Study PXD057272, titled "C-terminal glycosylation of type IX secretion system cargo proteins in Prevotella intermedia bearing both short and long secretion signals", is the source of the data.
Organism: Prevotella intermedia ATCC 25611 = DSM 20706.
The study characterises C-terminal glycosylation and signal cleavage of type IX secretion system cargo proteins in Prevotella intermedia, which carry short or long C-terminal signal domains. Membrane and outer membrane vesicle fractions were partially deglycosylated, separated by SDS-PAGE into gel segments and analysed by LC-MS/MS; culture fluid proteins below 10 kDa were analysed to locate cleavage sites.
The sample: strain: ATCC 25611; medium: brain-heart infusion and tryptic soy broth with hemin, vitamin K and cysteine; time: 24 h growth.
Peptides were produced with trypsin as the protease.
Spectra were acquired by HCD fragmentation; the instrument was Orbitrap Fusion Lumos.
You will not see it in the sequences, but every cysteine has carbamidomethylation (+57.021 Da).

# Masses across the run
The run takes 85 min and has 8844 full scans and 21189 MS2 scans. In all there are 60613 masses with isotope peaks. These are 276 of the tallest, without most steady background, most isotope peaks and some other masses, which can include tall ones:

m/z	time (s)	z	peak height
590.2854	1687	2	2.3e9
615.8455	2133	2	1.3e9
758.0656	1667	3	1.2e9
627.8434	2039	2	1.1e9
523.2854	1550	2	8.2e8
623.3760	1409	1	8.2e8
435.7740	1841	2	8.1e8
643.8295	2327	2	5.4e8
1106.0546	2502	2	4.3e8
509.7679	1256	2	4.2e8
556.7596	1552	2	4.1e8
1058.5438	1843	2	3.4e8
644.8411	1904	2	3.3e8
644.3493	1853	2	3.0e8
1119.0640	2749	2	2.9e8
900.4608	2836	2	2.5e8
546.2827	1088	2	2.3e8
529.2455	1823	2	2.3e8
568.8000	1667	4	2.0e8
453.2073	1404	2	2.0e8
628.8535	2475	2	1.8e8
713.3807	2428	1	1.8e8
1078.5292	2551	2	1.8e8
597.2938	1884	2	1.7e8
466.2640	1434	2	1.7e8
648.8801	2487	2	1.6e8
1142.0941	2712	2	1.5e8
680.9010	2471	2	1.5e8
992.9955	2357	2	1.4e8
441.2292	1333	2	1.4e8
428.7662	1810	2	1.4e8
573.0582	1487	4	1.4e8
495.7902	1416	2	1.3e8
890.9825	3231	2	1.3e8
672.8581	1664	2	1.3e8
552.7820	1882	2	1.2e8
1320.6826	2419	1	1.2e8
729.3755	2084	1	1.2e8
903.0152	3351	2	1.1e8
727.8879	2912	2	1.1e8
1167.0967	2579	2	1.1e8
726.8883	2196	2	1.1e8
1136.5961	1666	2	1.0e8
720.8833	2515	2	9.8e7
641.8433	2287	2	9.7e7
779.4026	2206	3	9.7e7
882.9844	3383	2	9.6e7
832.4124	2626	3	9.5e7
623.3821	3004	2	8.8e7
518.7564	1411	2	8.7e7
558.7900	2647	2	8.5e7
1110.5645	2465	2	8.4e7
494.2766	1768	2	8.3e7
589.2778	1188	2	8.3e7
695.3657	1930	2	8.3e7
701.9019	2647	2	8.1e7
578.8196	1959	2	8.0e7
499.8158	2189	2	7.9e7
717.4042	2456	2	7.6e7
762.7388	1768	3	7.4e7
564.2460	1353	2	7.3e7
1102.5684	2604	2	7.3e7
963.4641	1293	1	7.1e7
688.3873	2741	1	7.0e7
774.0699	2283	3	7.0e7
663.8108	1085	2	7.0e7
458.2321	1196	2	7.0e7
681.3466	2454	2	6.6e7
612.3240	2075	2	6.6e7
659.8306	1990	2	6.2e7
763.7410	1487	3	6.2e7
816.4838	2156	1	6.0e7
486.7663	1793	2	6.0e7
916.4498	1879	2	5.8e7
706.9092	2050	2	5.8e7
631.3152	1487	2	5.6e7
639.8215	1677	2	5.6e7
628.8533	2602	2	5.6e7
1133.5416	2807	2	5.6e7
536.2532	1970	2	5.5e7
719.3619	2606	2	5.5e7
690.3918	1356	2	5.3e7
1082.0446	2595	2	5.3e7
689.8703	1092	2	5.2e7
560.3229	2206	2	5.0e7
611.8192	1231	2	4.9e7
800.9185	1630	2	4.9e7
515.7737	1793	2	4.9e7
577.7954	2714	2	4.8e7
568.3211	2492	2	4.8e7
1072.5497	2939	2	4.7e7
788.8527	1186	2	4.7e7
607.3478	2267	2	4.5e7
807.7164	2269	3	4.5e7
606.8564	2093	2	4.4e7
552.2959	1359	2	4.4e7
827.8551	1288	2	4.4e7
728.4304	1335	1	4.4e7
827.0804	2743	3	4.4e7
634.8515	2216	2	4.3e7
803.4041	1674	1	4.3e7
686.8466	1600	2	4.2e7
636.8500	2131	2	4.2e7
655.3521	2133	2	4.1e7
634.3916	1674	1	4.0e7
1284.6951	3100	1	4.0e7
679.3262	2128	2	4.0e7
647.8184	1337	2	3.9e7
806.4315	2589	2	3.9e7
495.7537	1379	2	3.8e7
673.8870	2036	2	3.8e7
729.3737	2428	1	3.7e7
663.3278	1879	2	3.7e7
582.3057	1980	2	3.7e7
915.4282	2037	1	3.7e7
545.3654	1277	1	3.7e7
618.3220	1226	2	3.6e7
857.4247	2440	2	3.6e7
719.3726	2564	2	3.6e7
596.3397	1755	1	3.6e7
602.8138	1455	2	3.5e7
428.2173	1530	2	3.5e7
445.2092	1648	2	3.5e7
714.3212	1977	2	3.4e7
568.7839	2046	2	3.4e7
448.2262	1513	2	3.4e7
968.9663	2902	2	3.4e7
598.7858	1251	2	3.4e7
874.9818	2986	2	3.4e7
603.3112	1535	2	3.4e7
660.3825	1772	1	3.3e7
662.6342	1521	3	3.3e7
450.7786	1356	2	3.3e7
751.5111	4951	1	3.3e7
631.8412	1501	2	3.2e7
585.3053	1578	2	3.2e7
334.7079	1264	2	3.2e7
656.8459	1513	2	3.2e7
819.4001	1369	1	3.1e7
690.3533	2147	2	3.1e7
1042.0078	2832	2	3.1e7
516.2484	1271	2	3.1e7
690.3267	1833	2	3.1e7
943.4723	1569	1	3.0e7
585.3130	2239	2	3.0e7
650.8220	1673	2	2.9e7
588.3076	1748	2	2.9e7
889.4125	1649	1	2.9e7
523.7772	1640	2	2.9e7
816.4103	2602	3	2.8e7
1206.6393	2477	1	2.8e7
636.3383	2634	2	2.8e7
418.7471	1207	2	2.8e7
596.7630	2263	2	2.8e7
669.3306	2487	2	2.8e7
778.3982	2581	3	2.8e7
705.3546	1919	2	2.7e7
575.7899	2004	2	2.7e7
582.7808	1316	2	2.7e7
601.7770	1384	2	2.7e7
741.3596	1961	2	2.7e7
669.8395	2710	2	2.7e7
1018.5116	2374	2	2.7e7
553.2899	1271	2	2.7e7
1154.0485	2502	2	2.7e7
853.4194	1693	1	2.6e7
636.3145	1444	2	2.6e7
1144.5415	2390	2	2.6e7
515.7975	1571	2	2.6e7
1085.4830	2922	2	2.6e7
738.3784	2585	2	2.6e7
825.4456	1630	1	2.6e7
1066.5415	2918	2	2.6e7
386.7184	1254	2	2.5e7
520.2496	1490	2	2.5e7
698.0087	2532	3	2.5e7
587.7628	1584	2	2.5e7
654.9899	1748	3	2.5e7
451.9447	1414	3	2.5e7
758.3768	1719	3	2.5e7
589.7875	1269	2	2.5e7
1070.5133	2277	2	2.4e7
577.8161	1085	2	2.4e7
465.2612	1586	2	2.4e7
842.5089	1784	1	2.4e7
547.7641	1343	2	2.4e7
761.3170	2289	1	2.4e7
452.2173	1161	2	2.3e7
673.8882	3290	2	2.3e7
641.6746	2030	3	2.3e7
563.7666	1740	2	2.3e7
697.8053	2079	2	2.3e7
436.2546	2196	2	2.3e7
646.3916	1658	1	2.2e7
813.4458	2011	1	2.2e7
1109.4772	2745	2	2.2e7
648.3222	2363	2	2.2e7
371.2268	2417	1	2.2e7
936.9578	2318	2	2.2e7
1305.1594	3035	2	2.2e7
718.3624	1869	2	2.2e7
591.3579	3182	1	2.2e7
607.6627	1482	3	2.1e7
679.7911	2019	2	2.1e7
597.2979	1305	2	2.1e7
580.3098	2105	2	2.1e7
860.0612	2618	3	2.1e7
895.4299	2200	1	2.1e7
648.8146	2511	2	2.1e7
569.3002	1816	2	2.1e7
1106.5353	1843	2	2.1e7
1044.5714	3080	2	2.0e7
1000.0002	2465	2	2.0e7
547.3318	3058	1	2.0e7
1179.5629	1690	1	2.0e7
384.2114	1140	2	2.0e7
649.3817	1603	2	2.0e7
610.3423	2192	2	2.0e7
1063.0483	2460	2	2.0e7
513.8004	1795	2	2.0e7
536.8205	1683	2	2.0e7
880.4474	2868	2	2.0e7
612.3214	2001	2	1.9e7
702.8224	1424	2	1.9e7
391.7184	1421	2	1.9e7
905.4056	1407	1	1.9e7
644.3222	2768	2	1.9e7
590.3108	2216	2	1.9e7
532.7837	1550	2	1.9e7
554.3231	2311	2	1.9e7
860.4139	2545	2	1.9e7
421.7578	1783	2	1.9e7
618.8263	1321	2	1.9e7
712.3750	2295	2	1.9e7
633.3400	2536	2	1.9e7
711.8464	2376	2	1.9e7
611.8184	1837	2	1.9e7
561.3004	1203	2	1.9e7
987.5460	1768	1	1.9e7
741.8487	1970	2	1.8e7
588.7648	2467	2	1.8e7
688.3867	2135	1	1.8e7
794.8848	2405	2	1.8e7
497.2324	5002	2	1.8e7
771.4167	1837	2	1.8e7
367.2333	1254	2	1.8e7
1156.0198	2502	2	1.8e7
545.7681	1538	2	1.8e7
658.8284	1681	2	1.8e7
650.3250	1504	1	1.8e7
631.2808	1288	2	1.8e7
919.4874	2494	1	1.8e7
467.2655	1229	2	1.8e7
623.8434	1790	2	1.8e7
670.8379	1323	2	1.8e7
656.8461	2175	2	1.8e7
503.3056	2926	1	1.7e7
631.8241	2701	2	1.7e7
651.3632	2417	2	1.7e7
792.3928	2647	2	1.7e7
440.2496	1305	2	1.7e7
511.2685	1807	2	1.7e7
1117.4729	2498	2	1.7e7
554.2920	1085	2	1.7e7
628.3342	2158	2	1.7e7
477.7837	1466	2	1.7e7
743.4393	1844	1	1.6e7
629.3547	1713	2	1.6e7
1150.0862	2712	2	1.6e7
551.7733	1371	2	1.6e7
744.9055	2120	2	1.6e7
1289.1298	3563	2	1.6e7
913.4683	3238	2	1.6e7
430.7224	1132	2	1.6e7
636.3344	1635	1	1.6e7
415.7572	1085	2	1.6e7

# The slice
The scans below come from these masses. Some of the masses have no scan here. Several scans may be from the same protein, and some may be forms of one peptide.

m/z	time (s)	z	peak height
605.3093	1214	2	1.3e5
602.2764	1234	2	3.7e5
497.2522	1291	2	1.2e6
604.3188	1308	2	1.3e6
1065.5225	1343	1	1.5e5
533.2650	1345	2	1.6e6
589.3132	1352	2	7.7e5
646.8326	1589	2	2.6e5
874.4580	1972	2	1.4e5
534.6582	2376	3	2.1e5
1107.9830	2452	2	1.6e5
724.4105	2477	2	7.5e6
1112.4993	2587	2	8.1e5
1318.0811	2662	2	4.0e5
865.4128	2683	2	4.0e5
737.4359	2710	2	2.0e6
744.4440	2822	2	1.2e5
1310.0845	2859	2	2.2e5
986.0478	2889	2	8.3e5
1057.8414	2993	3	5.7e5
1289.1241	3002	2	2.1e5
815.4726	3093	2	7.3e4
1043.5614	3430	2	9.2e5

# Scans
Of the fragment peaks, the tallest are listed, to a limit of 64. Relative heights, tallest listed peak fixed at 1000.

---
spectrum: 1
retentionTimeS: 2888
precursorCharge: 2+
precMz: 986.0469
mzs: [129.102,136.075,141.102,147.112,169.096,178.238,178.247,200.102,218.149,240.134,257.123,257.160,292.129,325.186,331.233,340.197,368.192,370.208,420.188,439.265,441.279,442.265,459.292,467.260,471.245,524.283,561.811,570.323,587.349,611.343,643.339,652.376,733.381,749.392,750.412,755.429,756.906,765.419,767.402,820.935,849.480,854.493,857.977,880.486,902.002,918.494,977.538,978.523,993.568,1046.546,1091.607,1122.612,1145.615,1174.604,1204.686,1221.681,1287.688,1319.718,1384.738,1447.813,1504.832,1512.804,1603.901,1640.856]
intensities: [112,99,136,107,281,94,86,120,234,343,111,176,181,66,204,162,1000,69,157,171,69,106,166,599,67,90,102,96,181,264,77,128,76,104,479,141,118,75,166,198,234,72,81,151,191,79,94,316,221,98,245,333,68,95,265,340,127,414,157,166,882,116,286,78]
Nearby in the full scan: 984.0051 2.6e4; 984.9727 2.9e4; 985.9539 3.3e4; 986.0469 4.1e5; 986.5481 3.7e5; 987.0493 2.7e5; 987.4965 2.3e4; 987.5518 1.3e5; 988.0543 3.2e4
Proposed peptide: PAAQVGKDLLEVYQQIAK 0.99
Assignments: 129.102 y1-H2O; 136.075 imm Y; 141.102 a2; 147.112 y1; 169.096 b2; 200.102 int AQ; 218.149 y2; 240.134 b3; 257.123 int QQ; 292.129 int YQ; 331.233 y3; 340.197 a4; 368.192 b4; 370.208 int QQI; 420.188 int YQQ; 439.265 a5; 441.279 y4-H2O; 442.265 y4-NH3; 459.292 y4; 467.260 b5; 471.245 int DLLE; 524.283 b6; 561.811 b11^2+; 570.323 y5-NH3; 587.349 y5; 611.343 b12^2+; 652.376 b7; 733.381 y6-NH3; 749.392 b8-H2O; 750.412 y6; 756.906 b14^2+; 767.402 b8; 820.935 b15^2+; 849.480 y7; 857.977 y15-NH3^2+; 880.486 b9; 902.002 y16^2+; 977.538 precursor-NH3^2+; 978.523 y8; 993.568 b10; 1091.607 y9; 1122.612 b11; 1204.686 y10; 1221.681 b12; 1319.718 y11; 1384.738 b13; 1447.813 y12; 1504.832 y13; 1512.804 b14; 1603.901 y14; 1640.856 b15

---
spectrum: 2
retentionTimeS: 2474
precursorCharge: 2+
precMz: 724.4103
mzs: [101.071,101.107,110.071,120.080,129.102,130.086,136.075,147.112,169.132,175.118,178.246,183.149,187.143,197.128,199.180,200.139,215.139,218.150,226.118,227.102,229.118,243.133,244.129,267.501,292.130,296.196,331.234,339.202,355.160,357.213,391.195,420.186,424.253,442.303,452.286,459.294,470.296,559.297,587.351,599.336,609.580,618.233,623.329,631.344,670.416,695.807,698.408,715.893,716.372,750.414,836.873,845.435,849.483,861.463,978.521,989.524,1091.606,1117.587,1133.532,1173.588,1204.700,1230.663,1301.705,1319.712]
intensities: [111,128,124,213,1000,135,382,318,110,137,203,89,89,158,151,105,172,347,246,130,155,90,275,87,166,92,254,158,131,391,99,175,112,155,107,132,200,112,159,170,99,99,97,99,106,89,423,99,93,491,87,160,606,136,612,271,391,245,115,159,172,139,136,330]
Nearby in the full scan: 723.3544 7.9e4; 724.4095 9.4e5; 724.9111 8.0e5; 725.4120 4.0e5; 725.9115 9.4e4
Against scan 1, the neutral mass is about 523.27 Da lighter. The peaks in common include scan 1's y4, y5, y6, y7, y8, y9, y10 and y11. Moved by the same mass: that scan's b8 to 244.129 (b2 here), b9 to 357.213 (b3 here), b10 to 470.296 (b4 here), b11 to 599.336 (b5 here), b12 to 698.408 (b6 here).
Proposed peptide: KDLLEVYQQIAK 0.99
Assignments: 101.071 imm Q; 101.107 a1; 129.102 y1-H2O; 130.086 y1-NH3; 136.075 imm Y; 147.112 y1; 200.139 y2-H2O; 215.139 int LE-CO; 218.150 y2; 226.118 b2-H2O; 227.102 b2-NH3; 229.118 int DL; 243.133 int LE; 244.129 b2; 292.130 int YQ; 331.234 y3; 339.202 b3-H2O; 357.213 b3; 391.195 int VYQ; 420.186 int YQQ; 442.303 a4; 452.286 b4-H2O; 459.294 y4; 470.296 b4; 559.297 b9^2+; 587.351 y5; 599.336 b5; 670.416 a6; 698.408 b6; 715.893 precursor-NH3^2+; 750.414 y6; 849.483 y7; 861.463 b7; 978.521 y8; 989.524 b8; 1091.606 y9; 1117.587 b9; 1204.700 y10; 1230.663 b10; 1301.705 b11; 1319.712 y11

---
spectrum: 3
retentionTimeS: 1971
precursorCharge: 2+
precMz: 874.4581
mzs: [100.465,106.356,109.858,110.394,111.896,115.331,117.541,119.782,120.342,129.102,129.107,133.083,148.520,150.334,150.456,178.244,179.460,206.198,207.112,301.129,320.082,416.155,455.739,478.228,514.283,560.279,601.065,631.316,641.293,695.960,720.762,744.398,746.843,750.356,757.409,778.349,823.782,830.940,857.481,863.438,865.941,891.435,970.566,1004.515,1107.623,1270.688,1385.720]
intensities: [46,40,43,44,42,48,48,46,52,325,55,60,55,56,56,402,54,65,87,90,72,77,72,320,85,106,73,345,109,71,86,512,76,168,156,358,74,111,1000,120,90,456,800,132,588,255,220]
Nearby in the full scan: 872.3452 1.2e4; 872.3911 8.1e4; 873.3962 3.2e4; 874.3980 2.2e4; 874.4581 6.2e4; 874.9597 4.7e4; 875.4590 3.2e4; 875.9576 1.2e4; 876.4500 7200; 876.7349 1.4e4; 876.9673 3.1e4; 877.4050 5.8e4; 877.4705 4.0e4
Proposed peptide: SFKDYHIILASNSPR 0.99
Assignments: 207.112 a2; 301.129 int YH; 416.155 int DYH; 478.228 b4; 560.279 y5; 631.316 y6; 641.293 b5; 744.398 y7; 750.356 a6; 757.409 y13^2+; 778.349 b6; 830.940 y14^2+; 857.481 y8; 863.438 a7; 865.941 precursor-NH3^2+; 891.435 b7; 970.566 y9; 1004.515 b8; 1107.623 y10; 1270.688 y11; 1385.720 y12

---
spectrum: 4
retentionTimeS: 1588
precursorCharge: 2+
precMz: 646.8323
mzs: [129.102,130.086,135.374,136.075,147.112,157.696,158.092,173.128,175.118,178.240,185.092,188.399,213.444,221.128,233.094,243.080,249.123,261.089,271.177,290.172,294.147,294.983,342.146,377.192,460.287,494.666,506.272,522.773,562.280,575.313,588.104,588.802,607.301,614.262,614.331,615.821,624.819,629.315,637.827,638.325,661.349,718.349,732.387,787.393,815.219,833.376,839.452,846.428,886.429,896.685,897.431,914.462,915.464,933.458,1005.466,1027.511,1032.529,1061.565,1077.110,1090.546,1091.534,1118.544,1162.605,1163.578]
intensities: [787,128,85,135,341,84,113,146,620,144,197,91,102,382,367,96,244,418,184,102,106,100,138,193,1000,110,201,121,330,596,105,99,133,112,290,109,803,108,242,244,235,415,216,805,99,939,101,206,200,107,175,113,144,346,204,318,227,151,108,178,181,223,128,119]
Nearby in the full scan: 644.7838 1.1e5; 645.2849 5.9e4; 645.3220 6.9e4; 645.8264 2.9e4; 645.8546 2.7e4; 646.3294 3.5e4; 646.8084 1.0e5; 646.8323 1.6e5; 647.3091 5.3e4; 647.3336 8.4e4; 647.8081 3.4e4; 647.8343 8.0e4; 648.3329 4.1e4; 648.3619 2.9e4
Proposed peptide: TFTRPDDATLR 0.99
Assignments: 158.092 y1-NH3; 175.118 y1; 221.128 a2; 249.123 b2; 271.177 y2-NH3; 460.287 y4; 506.272 b4; 522.773 y9^2+; 575.313 y5; 637.827 precursor-H2O^2+; 638.325 precursor-H2O^2+ isotope; 718.349 b6; 787.393 y7; 833.376 b7; 1005.466 b9; 1027.511 y9-NH3; 1090.546 a10; 1118.544 b10

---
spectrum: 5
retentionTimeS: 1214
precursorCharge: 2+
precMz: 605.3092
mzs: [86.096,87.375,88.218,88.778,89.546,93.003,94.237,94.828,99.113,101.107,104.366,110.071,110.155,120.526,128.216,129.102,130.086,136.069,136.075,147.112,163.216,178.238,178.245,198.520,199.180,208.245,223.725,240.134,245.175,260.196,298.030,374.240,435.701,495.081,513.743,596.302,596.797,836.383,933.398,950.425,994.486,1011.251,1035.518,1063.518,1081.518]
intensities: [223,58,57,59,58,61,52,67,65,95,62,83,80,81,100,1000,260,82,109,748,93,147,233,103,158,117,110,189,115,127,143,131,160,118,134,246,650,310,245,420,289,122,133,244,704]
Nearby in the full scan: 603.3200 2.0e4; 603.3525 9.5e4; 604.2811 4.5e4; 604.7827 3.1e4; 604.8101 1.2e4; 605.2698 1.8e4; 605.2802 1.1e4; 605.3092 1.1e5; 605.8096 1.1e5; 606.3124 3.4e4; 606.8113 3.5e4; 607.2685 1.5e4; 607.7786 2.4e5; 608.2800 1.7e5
Proposed peptide: KSM[Dioxidation]QVTENIK 0.85; else something unlisted 0.15
Assignments: 86.096 imm L/I; 101.107 a1; 129.102 y1-H2O; 130.086 y1-NH3; 147.112 y1; 260.196 y2; 374.240 y3; 596.302 precursor-H2O^2+; 596.797 precursor-NH3^2+; 836.383 b7; 933.398 b8-NH3; 950.425 b8; 994.486 y8; 1035.518 a9; 1063.518 b9; 1081.518 y9

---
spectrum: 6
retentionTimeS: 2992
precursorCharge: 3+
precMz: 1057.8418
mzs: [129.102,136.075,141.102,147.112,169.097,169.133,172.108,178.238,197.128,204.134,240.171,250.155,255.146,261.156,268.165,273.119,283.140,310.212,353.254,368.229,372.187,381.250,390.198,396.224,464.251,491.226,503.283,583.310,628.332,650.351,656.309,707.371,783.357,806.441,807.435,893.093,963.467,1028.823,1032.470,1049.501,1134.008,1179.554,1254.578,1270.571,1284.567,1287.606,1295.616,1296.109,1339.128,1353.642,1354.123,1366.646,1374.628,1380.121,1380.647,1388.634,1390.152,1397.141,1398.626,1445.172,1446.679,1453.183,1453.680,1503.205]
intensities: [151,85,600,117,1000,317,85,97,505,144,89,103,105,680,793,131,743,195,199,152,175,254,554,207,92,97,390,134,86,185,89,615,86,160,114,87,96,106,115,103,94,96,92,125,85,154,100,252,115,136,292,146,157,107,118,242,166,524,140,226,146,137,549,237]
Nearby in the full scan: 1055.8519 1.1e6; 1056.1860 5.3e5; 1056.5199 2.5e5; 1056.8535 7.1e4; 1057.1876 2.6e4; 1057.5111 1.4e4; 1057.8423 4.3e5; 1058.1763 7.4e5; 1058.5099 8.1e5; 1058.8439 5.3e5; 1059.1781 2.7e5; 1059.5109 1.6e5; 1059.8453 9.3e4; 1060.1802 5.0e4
Proposed peptide: unassigned

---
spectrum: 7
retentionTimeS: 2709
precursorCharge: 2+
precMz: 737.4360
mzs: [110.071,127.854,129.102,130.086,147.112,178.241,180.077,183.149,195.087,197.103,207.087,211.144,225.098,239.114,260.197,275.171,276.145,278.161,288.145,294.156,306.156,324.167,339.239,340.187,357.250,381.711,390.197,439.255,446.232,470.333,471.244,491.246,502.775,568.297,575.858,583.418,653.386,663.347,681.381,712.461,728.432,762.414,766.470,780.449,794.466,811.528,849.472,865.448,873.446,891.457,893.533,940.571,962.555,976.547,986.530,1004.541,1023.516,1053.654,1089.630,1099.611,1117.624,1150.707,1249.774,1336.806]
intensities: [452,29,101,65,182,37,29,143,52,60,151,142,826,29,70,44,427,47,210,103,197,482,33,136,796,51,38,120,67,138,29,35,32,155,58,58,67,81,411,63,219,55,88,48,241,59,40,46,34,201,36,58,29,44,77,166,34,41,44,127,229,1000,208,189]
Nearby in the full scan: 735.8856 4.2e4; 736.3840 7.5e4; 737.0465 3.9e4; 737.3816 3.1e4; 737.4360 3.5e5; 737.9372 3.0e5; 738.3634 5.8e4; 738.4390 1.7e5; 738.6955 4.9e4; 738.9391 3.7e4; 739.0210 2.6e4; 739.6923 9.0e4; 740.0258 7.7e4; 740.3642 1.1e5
Proposed peptide: HSVPLEVELLPLK 0.99
Assignments: 110.071 imm H; 129.102 y1-H2O; 130.086 y1-NH3; 147.112 y1; 183.149 int PL-CO; 197.103 a2; 207.087 b2-H2O; 211.144 int PL; 225.098 b2; 260.197 y2; 306.156 b3-H2O; 324.167 b3; 339.239 y3-H2O; 340.187 int PLE; 357.250 y3; 381.711 b7^2+; 439.255 int VPLE; 446.232 b8^2+; 470.333 y4; 471.244 int LEVE; 502.775 b9^2+; 568.297 int PLEVE; 575.858 y10^2+; 583.418 y5; 663.347 b6; 681.381 int PLEVEL; 712.461 y6; 728.432 precursor-H2O^2+; 762.414 b7; 811.528 y7; 873.446 b8-H2O; 891.457 b8; 940.571 y8; 976.547 a9; 986.530 b9-H2O; 1004.541 b9; 1053.654 y9; 1089.630 a10; 1099.611 b10-H2O; 1117.624 b10; 1150.707 y10; 1249.774 y11; 1336.806 y12

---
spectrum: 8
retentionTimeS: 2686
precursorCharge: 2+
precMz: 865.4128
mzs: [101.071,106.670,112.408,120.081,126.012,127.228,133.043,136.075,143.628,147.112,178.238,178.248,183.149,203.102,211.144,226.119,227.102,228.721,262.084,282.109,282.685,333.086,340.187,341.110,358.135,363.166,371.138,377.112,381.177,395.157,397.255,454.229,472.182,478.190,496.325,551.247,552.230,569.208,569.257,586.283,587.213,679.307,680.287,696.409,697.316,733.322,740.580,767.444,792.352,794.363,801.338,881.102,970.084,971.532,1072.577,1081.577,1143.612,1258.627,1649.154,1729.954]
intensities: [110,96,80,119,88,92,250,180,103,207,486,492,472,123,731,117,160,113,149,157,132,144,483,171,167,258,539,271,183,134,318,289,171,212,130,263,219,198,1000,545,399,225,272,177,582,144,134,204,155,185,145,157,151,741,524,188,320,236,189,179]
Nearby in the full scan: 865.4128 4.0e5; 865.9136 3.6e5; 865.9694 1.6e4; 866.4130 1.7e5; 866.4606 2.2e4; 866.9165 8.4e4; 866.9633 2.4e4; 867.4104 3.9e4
Proposed peptide: [Glu->pyro-Glu]-EVCTDATGFAEAVHIK 0.75; else something unlisted 0.25
Assignments: 120.081 imm F; 133.043 imm C(cam); 147.112 y1; 371.138 b3; 377.112 int CTD; 397.255 y3; 472.182 b4; 496.325 y4; 569.208 b5-H2O; 587.213 b5; 696.409 y6; 767.444 y7; 792.352 b15^2+; 971.532 y9; 1072.577 y10; 1143.612 y11; 1258.627 y12

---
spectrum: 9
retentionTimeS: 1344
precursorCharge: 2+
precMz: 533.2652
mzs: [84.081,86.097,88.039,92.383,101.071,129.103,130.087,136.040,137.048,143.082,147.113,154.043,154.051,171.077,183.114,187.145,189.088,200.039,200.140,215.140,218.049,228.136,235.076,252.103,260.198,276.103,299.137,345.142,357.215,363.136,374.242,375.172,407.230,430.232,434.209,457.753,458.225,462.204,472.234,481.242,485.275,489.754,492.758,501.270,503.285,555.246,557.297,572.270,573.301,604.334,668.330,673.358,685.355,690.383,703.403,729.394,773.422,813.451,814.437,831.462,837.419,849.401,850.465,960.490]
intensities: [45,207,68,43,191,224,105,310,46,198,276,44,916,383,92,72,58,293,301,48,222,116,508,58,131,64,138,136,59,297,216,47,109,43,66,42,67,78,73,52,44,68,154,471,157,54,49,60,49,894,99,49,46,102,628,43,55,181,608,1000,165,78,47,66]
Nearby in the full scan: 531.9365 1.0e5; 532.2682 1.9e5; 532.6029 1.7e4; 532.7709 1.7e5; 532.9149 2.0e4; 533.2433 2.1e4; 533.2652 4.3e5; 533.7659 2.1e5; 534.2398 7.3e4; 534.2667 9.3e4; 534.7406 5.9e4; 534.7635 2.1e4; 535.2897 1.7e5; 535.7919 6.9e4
Compared with scan 5, the neutral mass is about 144.09 Da lighter. Shared peaks include that scan's y1, y2 and y3.
Proposed peptide: SM[Oxidation]QVTENIK 0.99
Assignments: 84.081 imm K-NH3; 86.097 imm L/I; 101.071 imm Q; 129.103 y1-H2O; 130.087 y1-NH3; 147.113 y1; 171.077 b2-CH4SO; 200.140 int QV-CO; 228.136 int QV; 235.076 b2; 260.198 y2; 276.103 int M[Oxidation]Q; 299.137 b3-CH4SO; 345.142 int TEN; 357.215 y3-NH3; 363.136 b3; 374.242 y3; 375.172 int M[Oxidation]QV; 407.230 y7-H2O^2+; 434.209 a4; 457.753 y8-CH4SO^2+; 458.225 int QVTE; 462.204 b4; 481.242 y8-NH3^2+; 485.275 y4-H2O; 489.754 y8^2+; 501.270 precursor-CH4SO^2+; 503.285 y4; 604.334 y5; 703.403 y6; 813.451 y7-H2O; 814.437 y7-NH3; 831.462 y7; 960.490 y8-H2O

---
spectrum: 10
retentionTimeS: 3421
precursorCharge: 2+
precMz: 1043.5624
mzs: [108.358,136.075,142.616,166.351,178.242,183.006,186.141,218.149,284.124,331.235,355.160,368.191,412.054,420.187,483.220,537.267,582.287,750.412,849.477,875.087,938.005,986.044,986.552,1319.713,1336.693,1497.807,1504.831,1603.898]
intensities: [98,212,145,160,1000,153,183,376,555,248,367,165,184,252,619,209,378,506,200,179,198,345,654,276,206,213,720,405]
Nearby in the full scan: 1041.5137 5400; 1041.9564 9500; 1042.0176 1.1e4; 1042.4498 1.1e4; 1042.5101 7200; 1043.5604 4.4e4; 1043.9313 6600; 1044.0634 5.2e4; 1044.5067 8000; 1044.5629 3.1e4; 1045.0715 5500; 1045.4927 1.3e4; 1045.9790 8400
Against scan 1, this peptide measures about 115.03 Da heavier. Shared peaks include that scan's y2, y3, y6, y7, y11, y13 and y14. Shifted by that mass: scan 1's b2 to 284.124 (b3 here), b3 to 355.160 (b4 here), b4 to 483.220 (b5 here), b5 to 582.287 (b6 here), b12 to 1336.693 (b13 here).
Proposed peptide: DPAAQVGKDLLEVYQQIAK 0.99
Assignments: 136.075 imm Y; 218.149 y2; 284.124 b3; 331.235 y3; 355.160 b4; 368.191 int PAAQ; 420.187 int YQQ; 483.220 b5; 582.287 b6; 750.412 y6; 849.477 y7; 986.044 y18^2+; 986.552 y18^2+ isotope; 1319.713 y11; 1336.693 b13; 1504.831 y13; 1603.898 y14

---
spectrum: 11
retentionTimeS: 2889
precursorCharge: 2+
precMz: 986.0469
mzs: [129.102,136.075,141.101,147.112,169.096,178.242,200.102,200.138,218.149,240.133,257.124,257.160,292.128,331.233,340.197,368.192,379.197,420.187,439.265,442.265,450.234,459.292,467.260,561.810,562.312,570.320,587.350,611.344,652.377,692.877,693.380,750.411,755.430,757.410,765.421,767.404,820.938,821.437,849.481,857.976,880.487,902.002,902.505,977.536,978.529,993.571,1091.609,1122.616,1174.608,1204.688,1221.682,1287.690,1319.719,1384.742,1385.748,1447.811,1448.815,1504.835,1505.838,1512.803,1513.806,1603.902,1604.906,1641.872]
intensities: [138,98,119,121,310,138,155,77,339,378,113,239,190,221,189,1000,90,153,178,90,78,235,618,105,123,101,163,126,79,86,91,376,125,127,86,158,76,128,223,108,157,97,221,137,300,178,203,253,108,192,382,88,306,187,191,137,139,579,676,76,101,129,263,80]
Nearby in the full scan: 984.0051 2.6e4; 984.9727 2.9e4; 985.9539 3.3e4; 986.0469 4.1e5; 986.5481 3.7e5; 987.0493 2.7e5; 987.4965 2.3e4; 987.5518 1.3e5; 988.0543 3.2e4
The same precursor as scan 1 and at about the same time. Recurring here: that scan's y8, y9, y10, y11, y12, y13, y14 and y16^2+.
Proposed peptide: PAAQVGKDLLEVYQQIAK 0.99
Assignments: 129.102 y1-H2O; 136.075 imm Y; 141.101 a2; 147.112 y1; 169.096 b2; 200.102 int AQ; 200.138 y2-H2O; 218.149 y2; 240.133 b3; 257.124 int QQ; 292.128 int YQ; 331.233 y3; 340.197 a4; 368.192 b4; 420.187 int YQQ; 439.265 a5; 442.265 y4-NH3; 450.234 b5-NH3; 459.292 y4; 467.260 b5; 561.810 b11^2+; 562.312 b11^2+ isotope; 570.320 y5-NH3; 587.350 y5; 611.344 b12^2+; 652.377 b7; 692.877 b13^2+; 693.380 b13^2+ isotope; 750.411 y6; 767.404 b8; 820.938 b15^2+; 821.437 b15^2+ isotope; 849.481 y7; 857.976 y15-NH3^2+; 880.487 b9; 902.002 y16^2+; 977.536 precursor-NH3^2+; 978.529 y8; 993.571 b10; 1091.609 y9; 1122.616 b11; 1204.688 y10; 1221.682 b12; 1319.719 y11; 1384.742 b13; 1385.748 b13 isotope; 1447.811 y12; 1448.815 y12 isotope; 1504.835 y13; 1505.838 y13 isotope; 1512.803 b14; 1513.806 b14 isotope; 1603.902 y14

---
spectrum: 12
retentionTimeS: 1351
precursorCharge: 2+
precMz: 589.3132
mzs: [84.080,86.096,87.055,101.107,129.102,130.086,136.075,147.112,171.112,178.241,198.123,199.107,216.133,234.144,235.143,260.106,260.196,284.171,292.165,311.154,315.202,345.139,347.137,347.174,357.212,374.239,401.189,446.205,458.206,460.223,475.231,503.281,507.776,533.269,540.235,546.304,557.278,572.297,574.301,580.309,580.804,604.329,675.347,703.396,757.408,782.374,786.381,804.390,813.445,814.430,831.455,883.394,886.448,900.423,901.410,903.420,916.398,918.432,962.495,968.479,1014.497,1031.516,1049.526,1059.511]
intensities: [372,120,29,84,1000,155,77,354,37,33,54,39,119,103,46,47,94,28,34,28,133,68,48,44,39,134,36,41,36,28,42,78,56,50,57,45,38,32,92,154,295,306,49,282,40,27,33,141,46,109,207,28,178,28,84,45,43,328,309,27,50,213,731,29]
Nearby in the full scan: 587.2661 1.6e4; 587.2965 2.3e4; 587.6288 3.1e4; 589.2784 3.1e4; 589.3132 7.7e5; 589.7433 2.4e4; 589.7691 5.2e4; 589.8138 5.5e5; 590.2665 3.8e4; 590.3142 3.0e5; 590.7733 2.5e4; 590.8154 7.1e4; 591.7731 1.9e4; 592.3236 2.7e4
Relative to scan 5, this peptide measures about 31.99 Da lighter. Recurring here: that scan's y1, y2 and y3. Shifted by that mass: that scan's b7 to 804.390, b8 to 918.432, b9 to 1031.516, y8 to 962.495, y9 to 1049.526.
Proposed peptide: KSMQVTENIK 0.99
Assignments: 84.080 imm K-NH3; 86.096 imm L/I; 87.055 imm N; 101.107 a1; 129.102 y1-H2O; 130.086 y1-NH3; 147.112 y1; 198.123 b2-H2O; 199.107 b2-NH3; 216.133 b2; 260.106 int MQ; 260.196 y2; 345.139 int TEN; 347.137 int SMQ; 347.174 b3; 357.212 y3-NH3; 374.239 y3; 446.205 int SMQV; 458.206 b4-NH3; 460.223 int MQVT; 475.231 b4; 503.281 y4; 546.304 a5; 557.278 b5-NH3; 574.301 b5; 580.309 precursor-H2O^2+; 580.804 precursor-NH3^2+; 604.329 y5; 675.347 b6; 703.396 y6; 786.381 b7-H2O; 804.390 b7; 813.445 y7-H2O; 814.430 y7-NH3; 831.455 y7; 900.423 b8-H2O; 901.410 b8-NH3; 918.432 b8; 962.495 y8; 1014.497 b9-NH3; 1031.516 b9; 1049.526 y9

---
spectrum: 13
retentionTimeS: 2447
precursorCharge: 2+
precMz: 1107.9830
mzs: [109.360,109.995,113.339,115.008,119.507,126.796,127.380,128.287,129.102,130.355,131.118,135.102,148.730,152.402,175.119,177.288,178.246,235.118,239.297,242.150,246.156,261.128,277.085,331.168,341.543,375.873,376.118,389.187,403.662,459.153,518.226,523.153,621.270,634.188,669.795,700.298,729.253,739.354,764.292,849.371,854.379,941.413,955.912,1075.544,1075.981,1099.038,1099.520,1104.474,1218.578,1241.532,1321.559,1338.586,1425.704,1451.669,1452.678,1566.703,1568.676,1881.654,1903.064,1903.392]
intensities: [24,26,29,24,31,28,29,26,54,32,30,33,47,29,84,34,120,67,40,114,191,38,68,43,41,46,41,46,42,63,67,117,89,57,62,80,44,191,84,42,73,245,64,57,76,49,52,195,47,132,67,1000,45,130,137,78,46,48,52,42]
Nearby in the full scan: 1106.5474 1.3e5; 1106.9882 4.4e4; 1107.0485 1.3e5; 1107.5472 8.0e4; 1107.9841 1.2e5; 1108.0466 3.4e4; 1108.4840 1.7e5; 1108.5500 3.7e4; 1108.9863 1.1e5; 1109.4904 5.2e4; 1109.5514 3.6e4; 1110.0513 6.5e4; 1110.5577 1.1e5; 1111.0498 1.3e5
Proposed peptide: LQM[Oxidation]EMDLPHYSDANFTMR 0.99
Assignments: 175.119 y1; 235.118 int PH; 242.150 b2; 277.085 int M[Oxidation]E; 376.118 int EMD; 389.187 b3; 518.226 b4; 523.153 int M[Oxidation]EMD; 621.270 y10^2+; 669.795 y11^2+; 700.298 b6-CH4SO; 739.354 y6; 764.292 b6; 849.371 y14^2+; 854.379 y7; 941.413 y8; 1075.981 precursor-CH4SO^2+; 1104.474 y9; 1241.532 y10; 1321.559 y11-NH3; 1338.586 y11; 1451.669 y12; 1452.678 y12 isotope; 1566.703 y13

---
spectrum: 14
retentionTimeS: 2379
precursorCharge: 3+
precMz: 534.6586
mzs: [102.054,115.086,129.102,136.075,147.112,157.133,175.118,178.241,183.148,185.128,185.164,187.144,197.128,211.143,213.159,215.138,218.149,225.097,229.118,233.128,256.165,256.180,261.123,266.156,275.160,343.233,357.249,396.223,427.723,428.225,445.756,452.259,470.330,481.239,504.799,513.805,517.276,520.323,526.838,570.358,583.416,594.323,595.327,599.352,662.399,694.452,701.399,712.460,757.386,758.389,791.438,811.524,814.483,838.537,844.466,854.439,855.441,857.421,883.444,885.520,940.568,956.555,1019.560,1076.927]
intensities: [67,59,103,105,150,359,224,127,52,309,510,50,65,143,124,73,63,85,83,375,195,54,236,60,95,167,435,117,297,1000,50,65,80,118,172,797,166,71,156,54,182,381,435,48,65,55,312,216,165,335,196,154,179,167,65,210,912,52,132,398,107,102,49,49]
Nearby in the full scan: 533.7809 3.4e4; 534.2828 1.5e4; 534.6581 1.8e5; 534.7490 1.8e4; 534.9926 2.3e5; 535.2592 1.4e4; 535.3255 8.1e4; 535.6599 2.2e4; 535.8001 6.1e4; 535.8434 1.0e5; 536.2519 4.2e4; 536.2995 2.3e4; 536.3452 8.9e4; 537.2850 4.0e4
Relative to scan 7, the neutral mass is about 128.10 Da heavier. Shared peaks include that scan's y1, y3, y4, y5, y6, y7 and y8. Moved by the same mass, divided by the ion's charge: that scan's b3 to 452.259 (b4 here), b6 to 791.438 (b7 here), b7^2+ to 445.756 (b8^2+ here), b8 to 1019.560 (b9 here).
Proposed peptide: KHSVPLEVELLPLK 0.99
Assignments: 102.054 imm E; 129.102 y1-H2O; 147.112 y1; 266.156 b2; 275.160 b5^2+; 357.249 y3; 396.223 b7^2+; 445.756 b8^2+; 452.259 b4; 470.330 y4; 583.416 y5; 662.399 b6; 694.452 y6-H2O; 712.460 y6; 791.438 b7; 811.524 y7; 940.568 y8; 1019.560 b9

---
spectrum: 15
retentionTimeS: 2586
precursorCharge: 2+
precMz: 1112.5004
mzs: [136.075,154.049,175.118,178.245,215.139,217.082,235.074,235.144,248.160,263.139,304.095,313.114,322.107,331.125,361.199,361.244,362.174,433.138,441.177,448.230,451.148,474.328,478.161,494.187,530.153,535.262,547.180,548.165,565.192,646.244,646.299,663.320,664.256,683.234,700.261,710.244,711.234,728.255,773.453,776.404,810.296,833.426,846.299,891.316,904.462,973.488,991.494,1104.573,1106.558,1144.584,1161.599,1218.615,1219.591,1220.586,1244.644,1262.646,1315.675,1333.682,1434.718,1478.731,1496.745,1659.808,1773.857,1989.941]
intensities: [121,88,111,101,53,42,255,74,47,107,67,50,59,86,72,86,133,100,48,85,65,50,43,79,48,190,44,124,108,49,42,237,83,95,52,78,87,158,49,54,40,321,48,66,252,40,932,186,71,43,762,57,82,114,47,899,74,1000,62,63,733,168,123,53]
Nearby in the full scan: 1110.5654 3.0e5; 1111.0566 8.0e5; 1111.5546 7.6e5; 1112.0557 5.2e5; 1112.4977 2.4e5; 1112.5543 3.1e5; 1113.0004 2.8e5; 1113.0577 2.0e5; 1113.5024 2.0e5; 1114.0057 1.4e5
Proposed peptide: SM[Oxidation]SENYYATGLSAGIQSSWR 0.50; else SM[Oxidation]SENYYATGISAGIQSSWR 0.50
Assignments for the first candidate: 136.075 imm Y; 175.118 y1; 217.082 int SE; 235.074 b2; 304.095 b3-H2O; 313.114 int SEN-H2O; 322.107 b3; 331.125 int SEN; 361.199 y2; 433.138 b4-H2O; 441.177 int NYY; 448.230 y3; 451.148 b4; 478.161 int M[Oxidation]SEN; 494.187 int SENY; 535.262 y4; 547.180 b5-H2O; 548.165 b5-NH3; 565.192 b5; 646.299 y5-NH3; 663.320 y5; 664.256 b6-CH4SO; 700.261 a6; 710.244 b6-H2O; 711.234 b6-NH3; 728.255 b6; 776.404 y6; 833.426 y7; 891.316 b7; 904.462 y8; 973.488 y9-H2O; 991.494 y9; 1104.573 y10; 1161.599 y11; 1244.644 y12-H2O; 1262.646 y12; 1315.675 y13-H2O; 1333.682 y13; 1478.731 y14-H2O; 1496.745 y14; 1659.808 y15; 1773.857 y16; 1989.941 y18

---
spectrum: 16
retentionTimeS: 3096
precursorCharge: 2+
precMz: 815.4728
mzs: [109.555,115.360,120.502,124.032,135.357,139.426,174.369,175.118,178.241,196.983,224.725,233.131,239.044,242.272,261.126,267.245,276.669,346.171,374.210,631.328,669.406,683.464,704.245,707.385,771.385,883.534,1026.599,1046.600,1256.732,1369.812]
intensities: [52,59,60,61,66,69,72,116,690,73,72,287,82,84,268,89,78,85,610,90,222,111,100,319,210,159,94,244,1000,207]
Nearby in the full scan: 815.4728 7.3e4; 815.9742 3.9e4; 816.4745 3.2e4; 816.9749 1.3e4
Proposed peptide: M[Oxidation]ILPIYTLGQPVLR 0.90
Assignments: 175.118 y1; 233.131 a2; 261.126 b2; 374.210 b3; 669.406 y6; 883.534 y8; 1046.600 y9; 1256.732 y11; 1369.812 y12

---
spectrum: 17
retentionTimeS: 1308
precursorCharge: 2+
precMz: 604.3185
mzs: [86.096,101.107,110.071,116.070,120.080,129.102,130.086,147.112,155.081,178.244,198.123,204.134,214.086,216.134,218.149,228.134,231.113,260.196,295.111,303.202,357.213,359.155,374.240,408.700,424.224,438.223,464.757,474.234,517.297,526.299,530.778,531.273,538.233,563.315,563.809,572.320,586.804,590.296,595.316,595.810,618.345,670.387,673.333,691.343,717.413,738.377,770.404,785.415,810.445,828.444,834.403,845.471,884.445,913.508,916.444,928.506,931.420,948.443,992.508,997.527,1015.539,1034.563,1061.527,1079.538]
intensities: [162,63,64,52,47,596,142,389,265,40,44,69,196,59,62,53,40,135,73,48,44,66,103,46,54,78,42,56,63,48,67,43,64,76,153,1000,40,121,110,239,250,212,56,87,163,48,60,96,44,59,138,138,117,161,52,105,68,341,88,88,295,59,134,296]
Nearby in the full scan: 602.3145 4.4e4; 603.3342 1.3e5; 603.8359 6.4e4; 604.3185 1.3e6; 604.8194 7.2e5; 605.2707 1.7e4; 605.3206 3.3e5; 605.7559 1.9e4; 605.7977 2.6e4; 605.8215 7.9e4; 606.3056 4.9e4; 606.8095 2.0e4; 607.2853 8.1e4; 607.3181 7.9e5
Relative to scan 12, this peptide measures about 30.01 Da heavier. Recurring here: that scan's b2, y1, y2 and y3. Moved by the same mass: scan 12's b7 to 834.403, b8 to 948.443, b9 to 1061.527, y8 to 992.508, y9 to 1079.538.
Proposed peptide: KSM[Oxidation]QVTE[Methyl]NIK 0.90
Assignments: 86.096 imm L/I; 101.107 a1; 129.102 y1-H2O; 130.086 y1-NH3; 147.112 y1; 198.123 b2-H2O; 216.134 b2; 228.134 int QV; 260.196 y2; 357.213 y3-NH3; 359.155 int TE[Methyl]N; 374.240 y3; 408.700 b7-H2O^2+; 517.297 y4; 526.299 b5-CH4SO; 531.273 b9^2+; 572.320 precursor-CH4SO^2+; 590.296 b5; 595.316 precursor-H2O^2+; 595.810 precursor-NH3^2+; 618.345 y5; 673.333 b6-H2O; 691.343 b6; 717.413 y6; 770.404 b7-CH4SO; 828.444 y7-NH3; 834.403 b7; 845.471 y7; 884.445 b8-CH4SO; 928.506 y8-CH4SO; 931.420 b8-NH3; 948.443 b8; 992.508 y8; 997.527 b9-CH4SO; 1015.539 y9-CH4SO; 1061.527 b9; 1079.538 y9

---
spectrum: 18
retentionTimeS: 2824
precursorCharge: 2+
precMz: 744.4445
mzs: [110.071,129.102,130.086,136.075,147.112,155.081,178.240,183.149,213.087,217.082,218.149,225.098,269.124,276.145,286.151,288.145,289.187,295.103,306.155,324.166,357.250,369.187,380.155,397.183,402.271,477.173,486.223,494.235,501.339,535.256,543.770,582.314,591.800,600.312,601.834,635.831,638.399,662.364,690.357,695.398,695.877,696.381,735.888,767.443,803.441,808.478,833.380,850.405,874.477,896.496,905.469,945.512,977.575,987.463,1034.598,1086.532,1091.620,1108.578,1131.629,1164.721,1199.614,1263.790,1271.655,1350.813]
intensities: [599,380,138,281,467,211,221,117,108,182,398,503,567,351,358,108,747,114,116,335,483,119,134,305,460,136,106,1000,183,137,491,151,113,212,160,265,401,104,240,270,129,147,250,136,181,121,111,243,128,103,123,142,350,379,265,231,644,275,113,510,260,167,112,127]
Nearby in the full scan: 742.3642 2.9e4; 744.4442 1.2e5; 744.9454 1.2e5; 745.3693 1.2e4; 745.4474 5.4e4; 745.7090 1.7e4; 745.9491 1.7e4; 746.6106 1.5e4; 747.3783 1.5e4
Proposed peptide: HSVPLE[Methyl]VELLPLK 0.45; else HSVPLEVE[Methyl]LLPLK 0.45; else something unlisted 0.10
Assignments for the first candidate: 110.071 imm H; 129.102 y1-H2O; 130.086 y1-NH3; 147.112 y1; 225.098 b2; 306.155 b3-H2O; 324.166 b3; 357.250 y3; 582.314 int PLE[Methyl]VE; 695.398 int PLE[Methyl]VEL; 905.469 b8; 1131.629 b10; 1164.721 y10; 1263.790 y11; 1350.813 y12

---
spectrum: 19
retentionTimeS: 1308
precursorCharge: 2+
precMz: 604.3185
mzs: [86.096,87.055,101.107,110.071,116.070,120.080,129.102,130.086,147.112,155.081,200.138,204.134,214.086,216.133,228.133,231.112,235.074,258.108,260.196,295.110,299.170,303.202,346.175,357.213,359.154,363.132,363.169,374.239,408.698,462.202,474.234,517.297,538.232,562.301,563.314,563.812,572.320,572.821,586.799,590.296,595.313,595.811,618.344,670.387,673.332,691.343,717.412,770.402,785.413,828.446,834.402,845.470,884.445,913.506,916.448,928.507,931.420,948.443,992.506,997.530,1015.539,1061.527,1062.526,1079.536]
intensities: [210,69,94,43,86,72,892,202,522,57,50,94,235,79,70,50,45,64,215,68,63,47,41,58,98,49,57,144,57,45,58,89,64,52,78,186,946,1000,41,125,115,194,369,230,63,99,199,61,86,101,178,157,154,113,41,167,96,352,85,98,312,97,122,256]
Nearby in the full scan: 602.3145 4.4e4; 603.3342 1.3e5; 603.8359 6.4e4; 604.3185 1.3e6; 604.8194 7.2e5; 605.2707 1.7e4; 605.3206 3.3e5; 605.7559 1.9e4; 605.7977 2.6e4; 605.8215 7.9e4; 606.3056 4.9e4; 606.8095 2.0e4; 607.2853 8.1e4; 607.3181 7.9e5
Same precursor as scan 17 and at about the same time. The peaks in common include that scan's y2, y3, y4, y5, y6, y7, y8 and y9.
Proposed peptide: KSM[Oxidation]QVTE[Methyl]NIK 0.90
Assignments: 86.096 imm L/I; 87.055 imm N; 101.107 a1; 129.102 y1-H2O; 130.086 y1-NH3; 147.112 y1; 200.138 int QV-CO; 216.133 b2; 228.133 int QV; 235.074 int SM[Oxidation]; 258.108 int E[Methyl]N; 260.196 y2; 299.170 b3-CH4SO; 346.175 b6^2+; 357.213 y3-NH3; 359.154 int TE[Methyl]N; 363.132 int SM[Oxidation]Q; 363.169 b3; 374.239 y3; 408.698 b7-H2O^2+; 462.202 int SM[Oxidation]QV; 517.297 y4; 562.301 a5; 572.320 precursor-CH4SO^2+; 572.821 precursor-CH4SO^2+ isotope; 590.296 b5; 595.313 precursor-H2O^2+; 595.811 precursor-NH3^2+; 618.344 y5; 673.332 b6-H2O; 691.343 b6; 717.412 y6; 770.402 b7-CH4SO; 828.446 y7-NH3; 834.402 b7; 845.470 y7; 884.445 b8-CH4SO; 928.507 y8-CH4SO; 931.420 b8-NH3; 948.443 b8; 992.506 y8; 997.530 b9-CH4SO; 1015.539 y9-CH4SO; 1061.527 b9; 1062.526 b9 isotope; 1079.536 y9

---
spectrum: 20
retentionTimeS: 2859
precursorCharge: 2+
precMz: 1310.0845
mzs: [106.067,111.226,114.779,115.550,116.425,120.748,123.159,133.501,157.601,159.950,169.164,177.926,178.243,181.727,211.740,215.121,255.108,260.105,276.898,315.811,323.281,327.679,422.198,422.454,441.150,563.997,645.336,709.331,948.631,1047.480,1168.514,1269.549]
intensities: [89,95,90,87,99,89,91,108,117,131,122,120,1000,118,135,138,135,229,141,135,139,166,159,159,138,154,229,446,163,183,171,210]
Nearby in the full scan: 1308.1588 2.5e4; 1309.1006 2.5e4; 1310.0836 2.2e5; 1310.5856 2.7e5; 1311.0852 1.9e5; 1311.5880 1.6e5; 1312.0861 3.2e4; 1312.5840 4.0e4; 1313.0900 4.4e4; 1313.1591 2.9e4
Proposed peptide: MQLCFLTNNDITGGNSGSPM[Oxidation]FNGK 0.60; else something unlisted 0.40
Assignments: 260.105 b2; 645.336 y6-CH4SO; 709.331 y6; 1047.480 y11-CH4SO; 1168.514 y12; 1269.549 y13

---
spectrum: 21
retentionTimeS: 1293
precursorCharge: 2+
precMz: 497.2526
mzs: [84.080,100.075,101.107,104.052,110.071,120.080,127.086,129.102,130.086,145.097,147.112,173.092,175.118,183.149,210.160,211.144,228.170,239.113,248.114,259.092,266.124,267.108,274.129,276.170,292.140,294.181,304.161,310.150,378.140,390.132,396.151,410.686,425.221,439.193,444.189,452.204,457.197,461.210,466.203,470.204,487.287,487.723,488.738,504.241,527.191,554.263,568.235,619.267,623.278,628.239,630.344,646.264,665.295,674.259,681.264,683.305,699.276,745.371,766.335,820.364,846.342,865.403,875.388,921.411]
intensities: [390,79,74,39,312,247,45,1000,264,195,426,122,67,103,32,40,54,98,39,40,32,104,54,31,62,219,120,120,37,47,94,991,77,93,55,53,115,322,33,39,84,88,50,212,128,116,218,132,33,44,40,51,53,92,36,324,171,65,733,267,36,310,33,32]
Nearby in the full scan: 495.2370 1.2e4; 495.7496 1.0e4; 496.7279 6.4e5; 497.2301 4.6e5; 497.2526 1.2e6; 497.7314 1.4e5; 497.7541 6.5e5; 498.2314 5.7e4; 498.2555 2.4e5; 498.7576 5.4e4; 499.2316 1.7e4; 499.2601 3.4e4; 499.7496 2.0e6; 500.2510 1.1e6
Proposed peptide: KVFDAEER 0.99
Assignments: 84.080 imm K-NH3; 101.107 a1; 120.080 imm F; 175.118 y1; 210.160 b2-H2O; 211.144 b2-NH3; 228.170 b2; 304.161 y2; 488.738 precursor-NH3^2+; 504.241 y4; 619.267 y5; 766.335 y6; 865.403 y7
Probable co-eluting peptide: ATHEEMFK (2+, m/z 496.73): 147.112 y1; 173.092 b2; 294.181 y2; 310.150 b3; 425.221 y3; 439.193 b4; 554.263 y4; 568.235 b5; 683.305 y5; 699.276 b6; 820.364 y6; 846.342 b7; 921.411 y7

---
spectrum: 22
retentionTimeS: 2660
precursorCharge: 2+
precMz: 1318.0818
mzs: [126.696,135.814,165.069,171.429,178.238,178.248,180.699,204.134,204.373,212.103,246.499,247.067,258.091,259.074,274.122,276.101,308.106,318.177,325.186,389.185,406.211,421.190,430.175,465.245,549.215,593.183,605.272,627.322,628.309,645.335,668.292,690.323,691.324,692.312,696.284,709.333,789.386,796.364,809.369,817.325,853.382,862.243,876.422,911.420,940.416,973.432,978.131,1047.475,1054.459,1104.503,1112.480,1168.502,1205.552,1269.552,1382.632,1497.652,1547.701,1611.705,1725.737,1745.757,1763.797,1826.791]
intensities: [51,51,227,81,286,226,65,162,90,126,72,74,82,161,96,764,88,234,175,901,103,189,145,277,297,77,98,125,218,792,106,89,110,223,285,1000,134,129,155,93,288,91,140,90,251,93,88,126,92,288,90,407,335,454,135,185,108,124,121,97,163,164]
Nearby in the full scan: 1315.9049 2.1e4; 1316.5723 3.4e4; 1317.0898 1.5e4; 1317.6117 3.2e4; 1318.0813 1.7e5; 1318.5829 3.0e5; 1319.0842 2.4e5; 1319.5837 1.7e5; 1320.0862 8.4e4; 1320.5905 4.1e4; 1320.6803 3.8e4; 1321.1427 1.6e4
Proposed peptide: M[Oxidation]QLCFLTNNDITGGNSGSPM[Oxidation]FNGK 0.99
Assignments: 204.134 y2; 212.103 b2-CH4SO; 258.091 b2-H2O; 259.074 b2-NH3; 274.122 int LC; 276.101 b2; 308.106 int CF; 318.177 y3; 325.186 b3-CH4SO; 389.185 b3; 421.190 int LCF; 465.245 y4; 549.215 b4; 645.335 y6-CH4SO; 668.292 a5; 692.312 y6-NH3; 696.284 b5; 709.333 y6; 789.386 y8-CH4SO; 796.364 y7; 809.369 b6; 853.382 y8; 876.422 y9-CH4SO; 940.416 y9; 1054.459 y10; 1104.503 y12-CH4SO; 1168.502 y12; 1205.552 y13-CH4SO; 1269.552 y13; 1382.632 y14; 1497.652 y15; 1547.701 y16-CH4SO; 1611.705 y16; 1725.737 y17; 1826.791 y18

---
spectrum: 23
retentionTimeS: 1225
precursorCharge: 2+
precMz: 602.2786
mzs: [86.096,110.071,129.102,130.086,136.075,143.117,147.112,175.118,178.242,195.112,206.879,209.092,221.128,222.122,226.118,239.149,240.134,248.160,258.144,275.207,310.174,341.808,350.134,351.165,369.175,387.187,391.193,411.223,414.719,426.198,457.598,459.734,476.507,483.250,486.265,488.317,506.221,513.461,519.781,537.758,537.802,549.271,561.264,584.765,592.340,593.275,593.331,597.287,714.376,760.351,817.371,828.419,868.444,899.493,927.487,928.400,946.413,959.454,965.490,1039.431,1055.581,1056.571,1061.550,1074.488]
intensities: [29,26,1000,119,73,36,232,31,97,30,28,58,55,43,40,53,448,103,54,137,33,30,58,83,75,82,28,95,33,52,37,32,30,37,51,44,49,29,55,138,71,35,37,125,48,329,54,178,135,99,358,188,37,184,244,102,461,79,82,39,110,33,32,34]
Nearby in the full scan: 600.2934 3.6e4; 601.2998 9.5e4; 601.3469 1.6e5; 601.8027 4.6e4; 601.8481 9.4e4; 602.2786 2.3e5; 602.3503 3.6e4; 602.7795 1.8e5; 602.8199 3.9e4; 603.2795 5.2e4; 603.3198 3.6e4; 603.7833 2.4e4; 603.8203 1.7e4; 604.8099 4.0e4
Proposed peptide: EKEGYGEYTK 0.99
Assignments: 129.102 y1-H2O; 130.086 y1-NH3; 136.075 imm Y; 147.112 y1; 240.134 b2-H2O; 248.160 y2; 258.144 b2; 350.134 int EGY; 369.175 b3-H2O; 387.187 b3; 411.223 y3; 426.198 b4-H2O; 537.758 y9^2+; 593.275 precursor-H2O^2+; 597.287 y5; 760.351 y6; 817.371 y7; 928.400 y8-H2O; 946.413 y8; 1039.431 b9-H2O

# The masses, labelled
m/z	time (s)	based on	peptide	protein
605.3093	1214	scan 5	KSM[Dioxidation]QVTENIK	Dipeptidyl-peptidase (A0AAD1F7Y0)
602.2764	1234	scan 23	EKEGYGEYTK	msrB
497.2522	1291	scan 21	KVFDAEER	msrB
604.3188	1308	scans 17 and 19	KSM[Oxidation]QVTE[Methyl]NIK	Dipeptidyl-peptidase (A0AAD1F7Y0)
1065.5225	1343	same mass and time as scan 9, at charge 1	SM[Oxidation]QVTENIK	Dipeptidyl-peptidase (A0AAD1F7Y0)
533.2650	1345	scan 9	SM[Oxidation]QVTENIK	Dipeptidyl-peptidase (A0AAD1F7Y0)
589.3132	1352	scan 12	KSMQVTENIK	Dipeptidyl-peptidase (A0AAD1F7Y0)
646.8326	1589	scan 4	TFTRPDDATLR	msrB
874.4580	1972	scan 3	SFKDYHIILASNSPR	maf
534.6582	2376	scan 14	KHSVPLEVELLPLK	msrB
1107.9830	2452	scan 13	LQM[Oxidation]EMDLPHYSDANFTMR	Dipeptidyl-peptidase (A0AAD1F7Y0)
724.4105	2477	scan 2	KDLLEVYQQIAK	Dipeptidyl-peptidase (A0AAD1F7Y0)
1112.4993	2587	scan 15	SM[Oxidation]SENYYATGLSAGIQSSWR (I or L uncertain)	Cell envelope biogenesis protein OmpA (A0A2A6EGI4)
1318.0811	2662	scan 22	M[Oxidation]QLCFLTNNDITGGNSGSPM[Oxidation]FNGK	Dipeptidyl-peptidase (A0AAD1F7Y0)
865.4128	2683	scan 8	[Glu->pyro-Glu]-EVCTDATGFAEAVHIK (uncertain)	msrB, if the peptide is right
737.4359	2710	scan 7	HSVPLEVELLPLK	msrB
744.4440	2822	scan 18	HSVPLE[Methyl]VELLPLK (site uncertain)	msrB
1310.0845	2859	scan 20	MQLCFLTNNDITGGNSGSPM[Oxidation]FNGK (uncertain)	Dipeptidyl-peptidase (A0AAD1F7Y0), if the peptide is right
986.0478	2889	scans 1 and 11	PAAQVGKDLLEVYQQIAK	Dipeptidyl-peptidase (A0AAD1F7Y0)
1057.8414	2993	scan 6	unknown	-
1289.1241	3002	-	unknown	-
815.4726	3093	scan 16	M[Oxidation]ILPIYTLGQPVLR	def
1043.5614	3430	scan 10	DPAAQVGKDLLEVYQQIAK	Dipeptidyl-peptidase (A0AAD1F7Y0)

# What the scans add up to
- Scans 1, 2, 5, 9, 10, 11, 12, 13, 17, 19 and 22: 7 peptides of Dipeptidyl-peptidase (PI172_1995, A0AAD1F7Y0). These scans cover residues 508-536, 547-564 and 628-651 of its 707 residues. Scan 20 may belong here too.
- Scans 4, 7, 14, 18, 21 and 23: 5 peptides of Multifunctional fusion protein (msrB, A0A0T7ANR0). These scans cover residues 72-82, 205-214 and 328-349 of its 386 residues. Scan 8 may belong here too.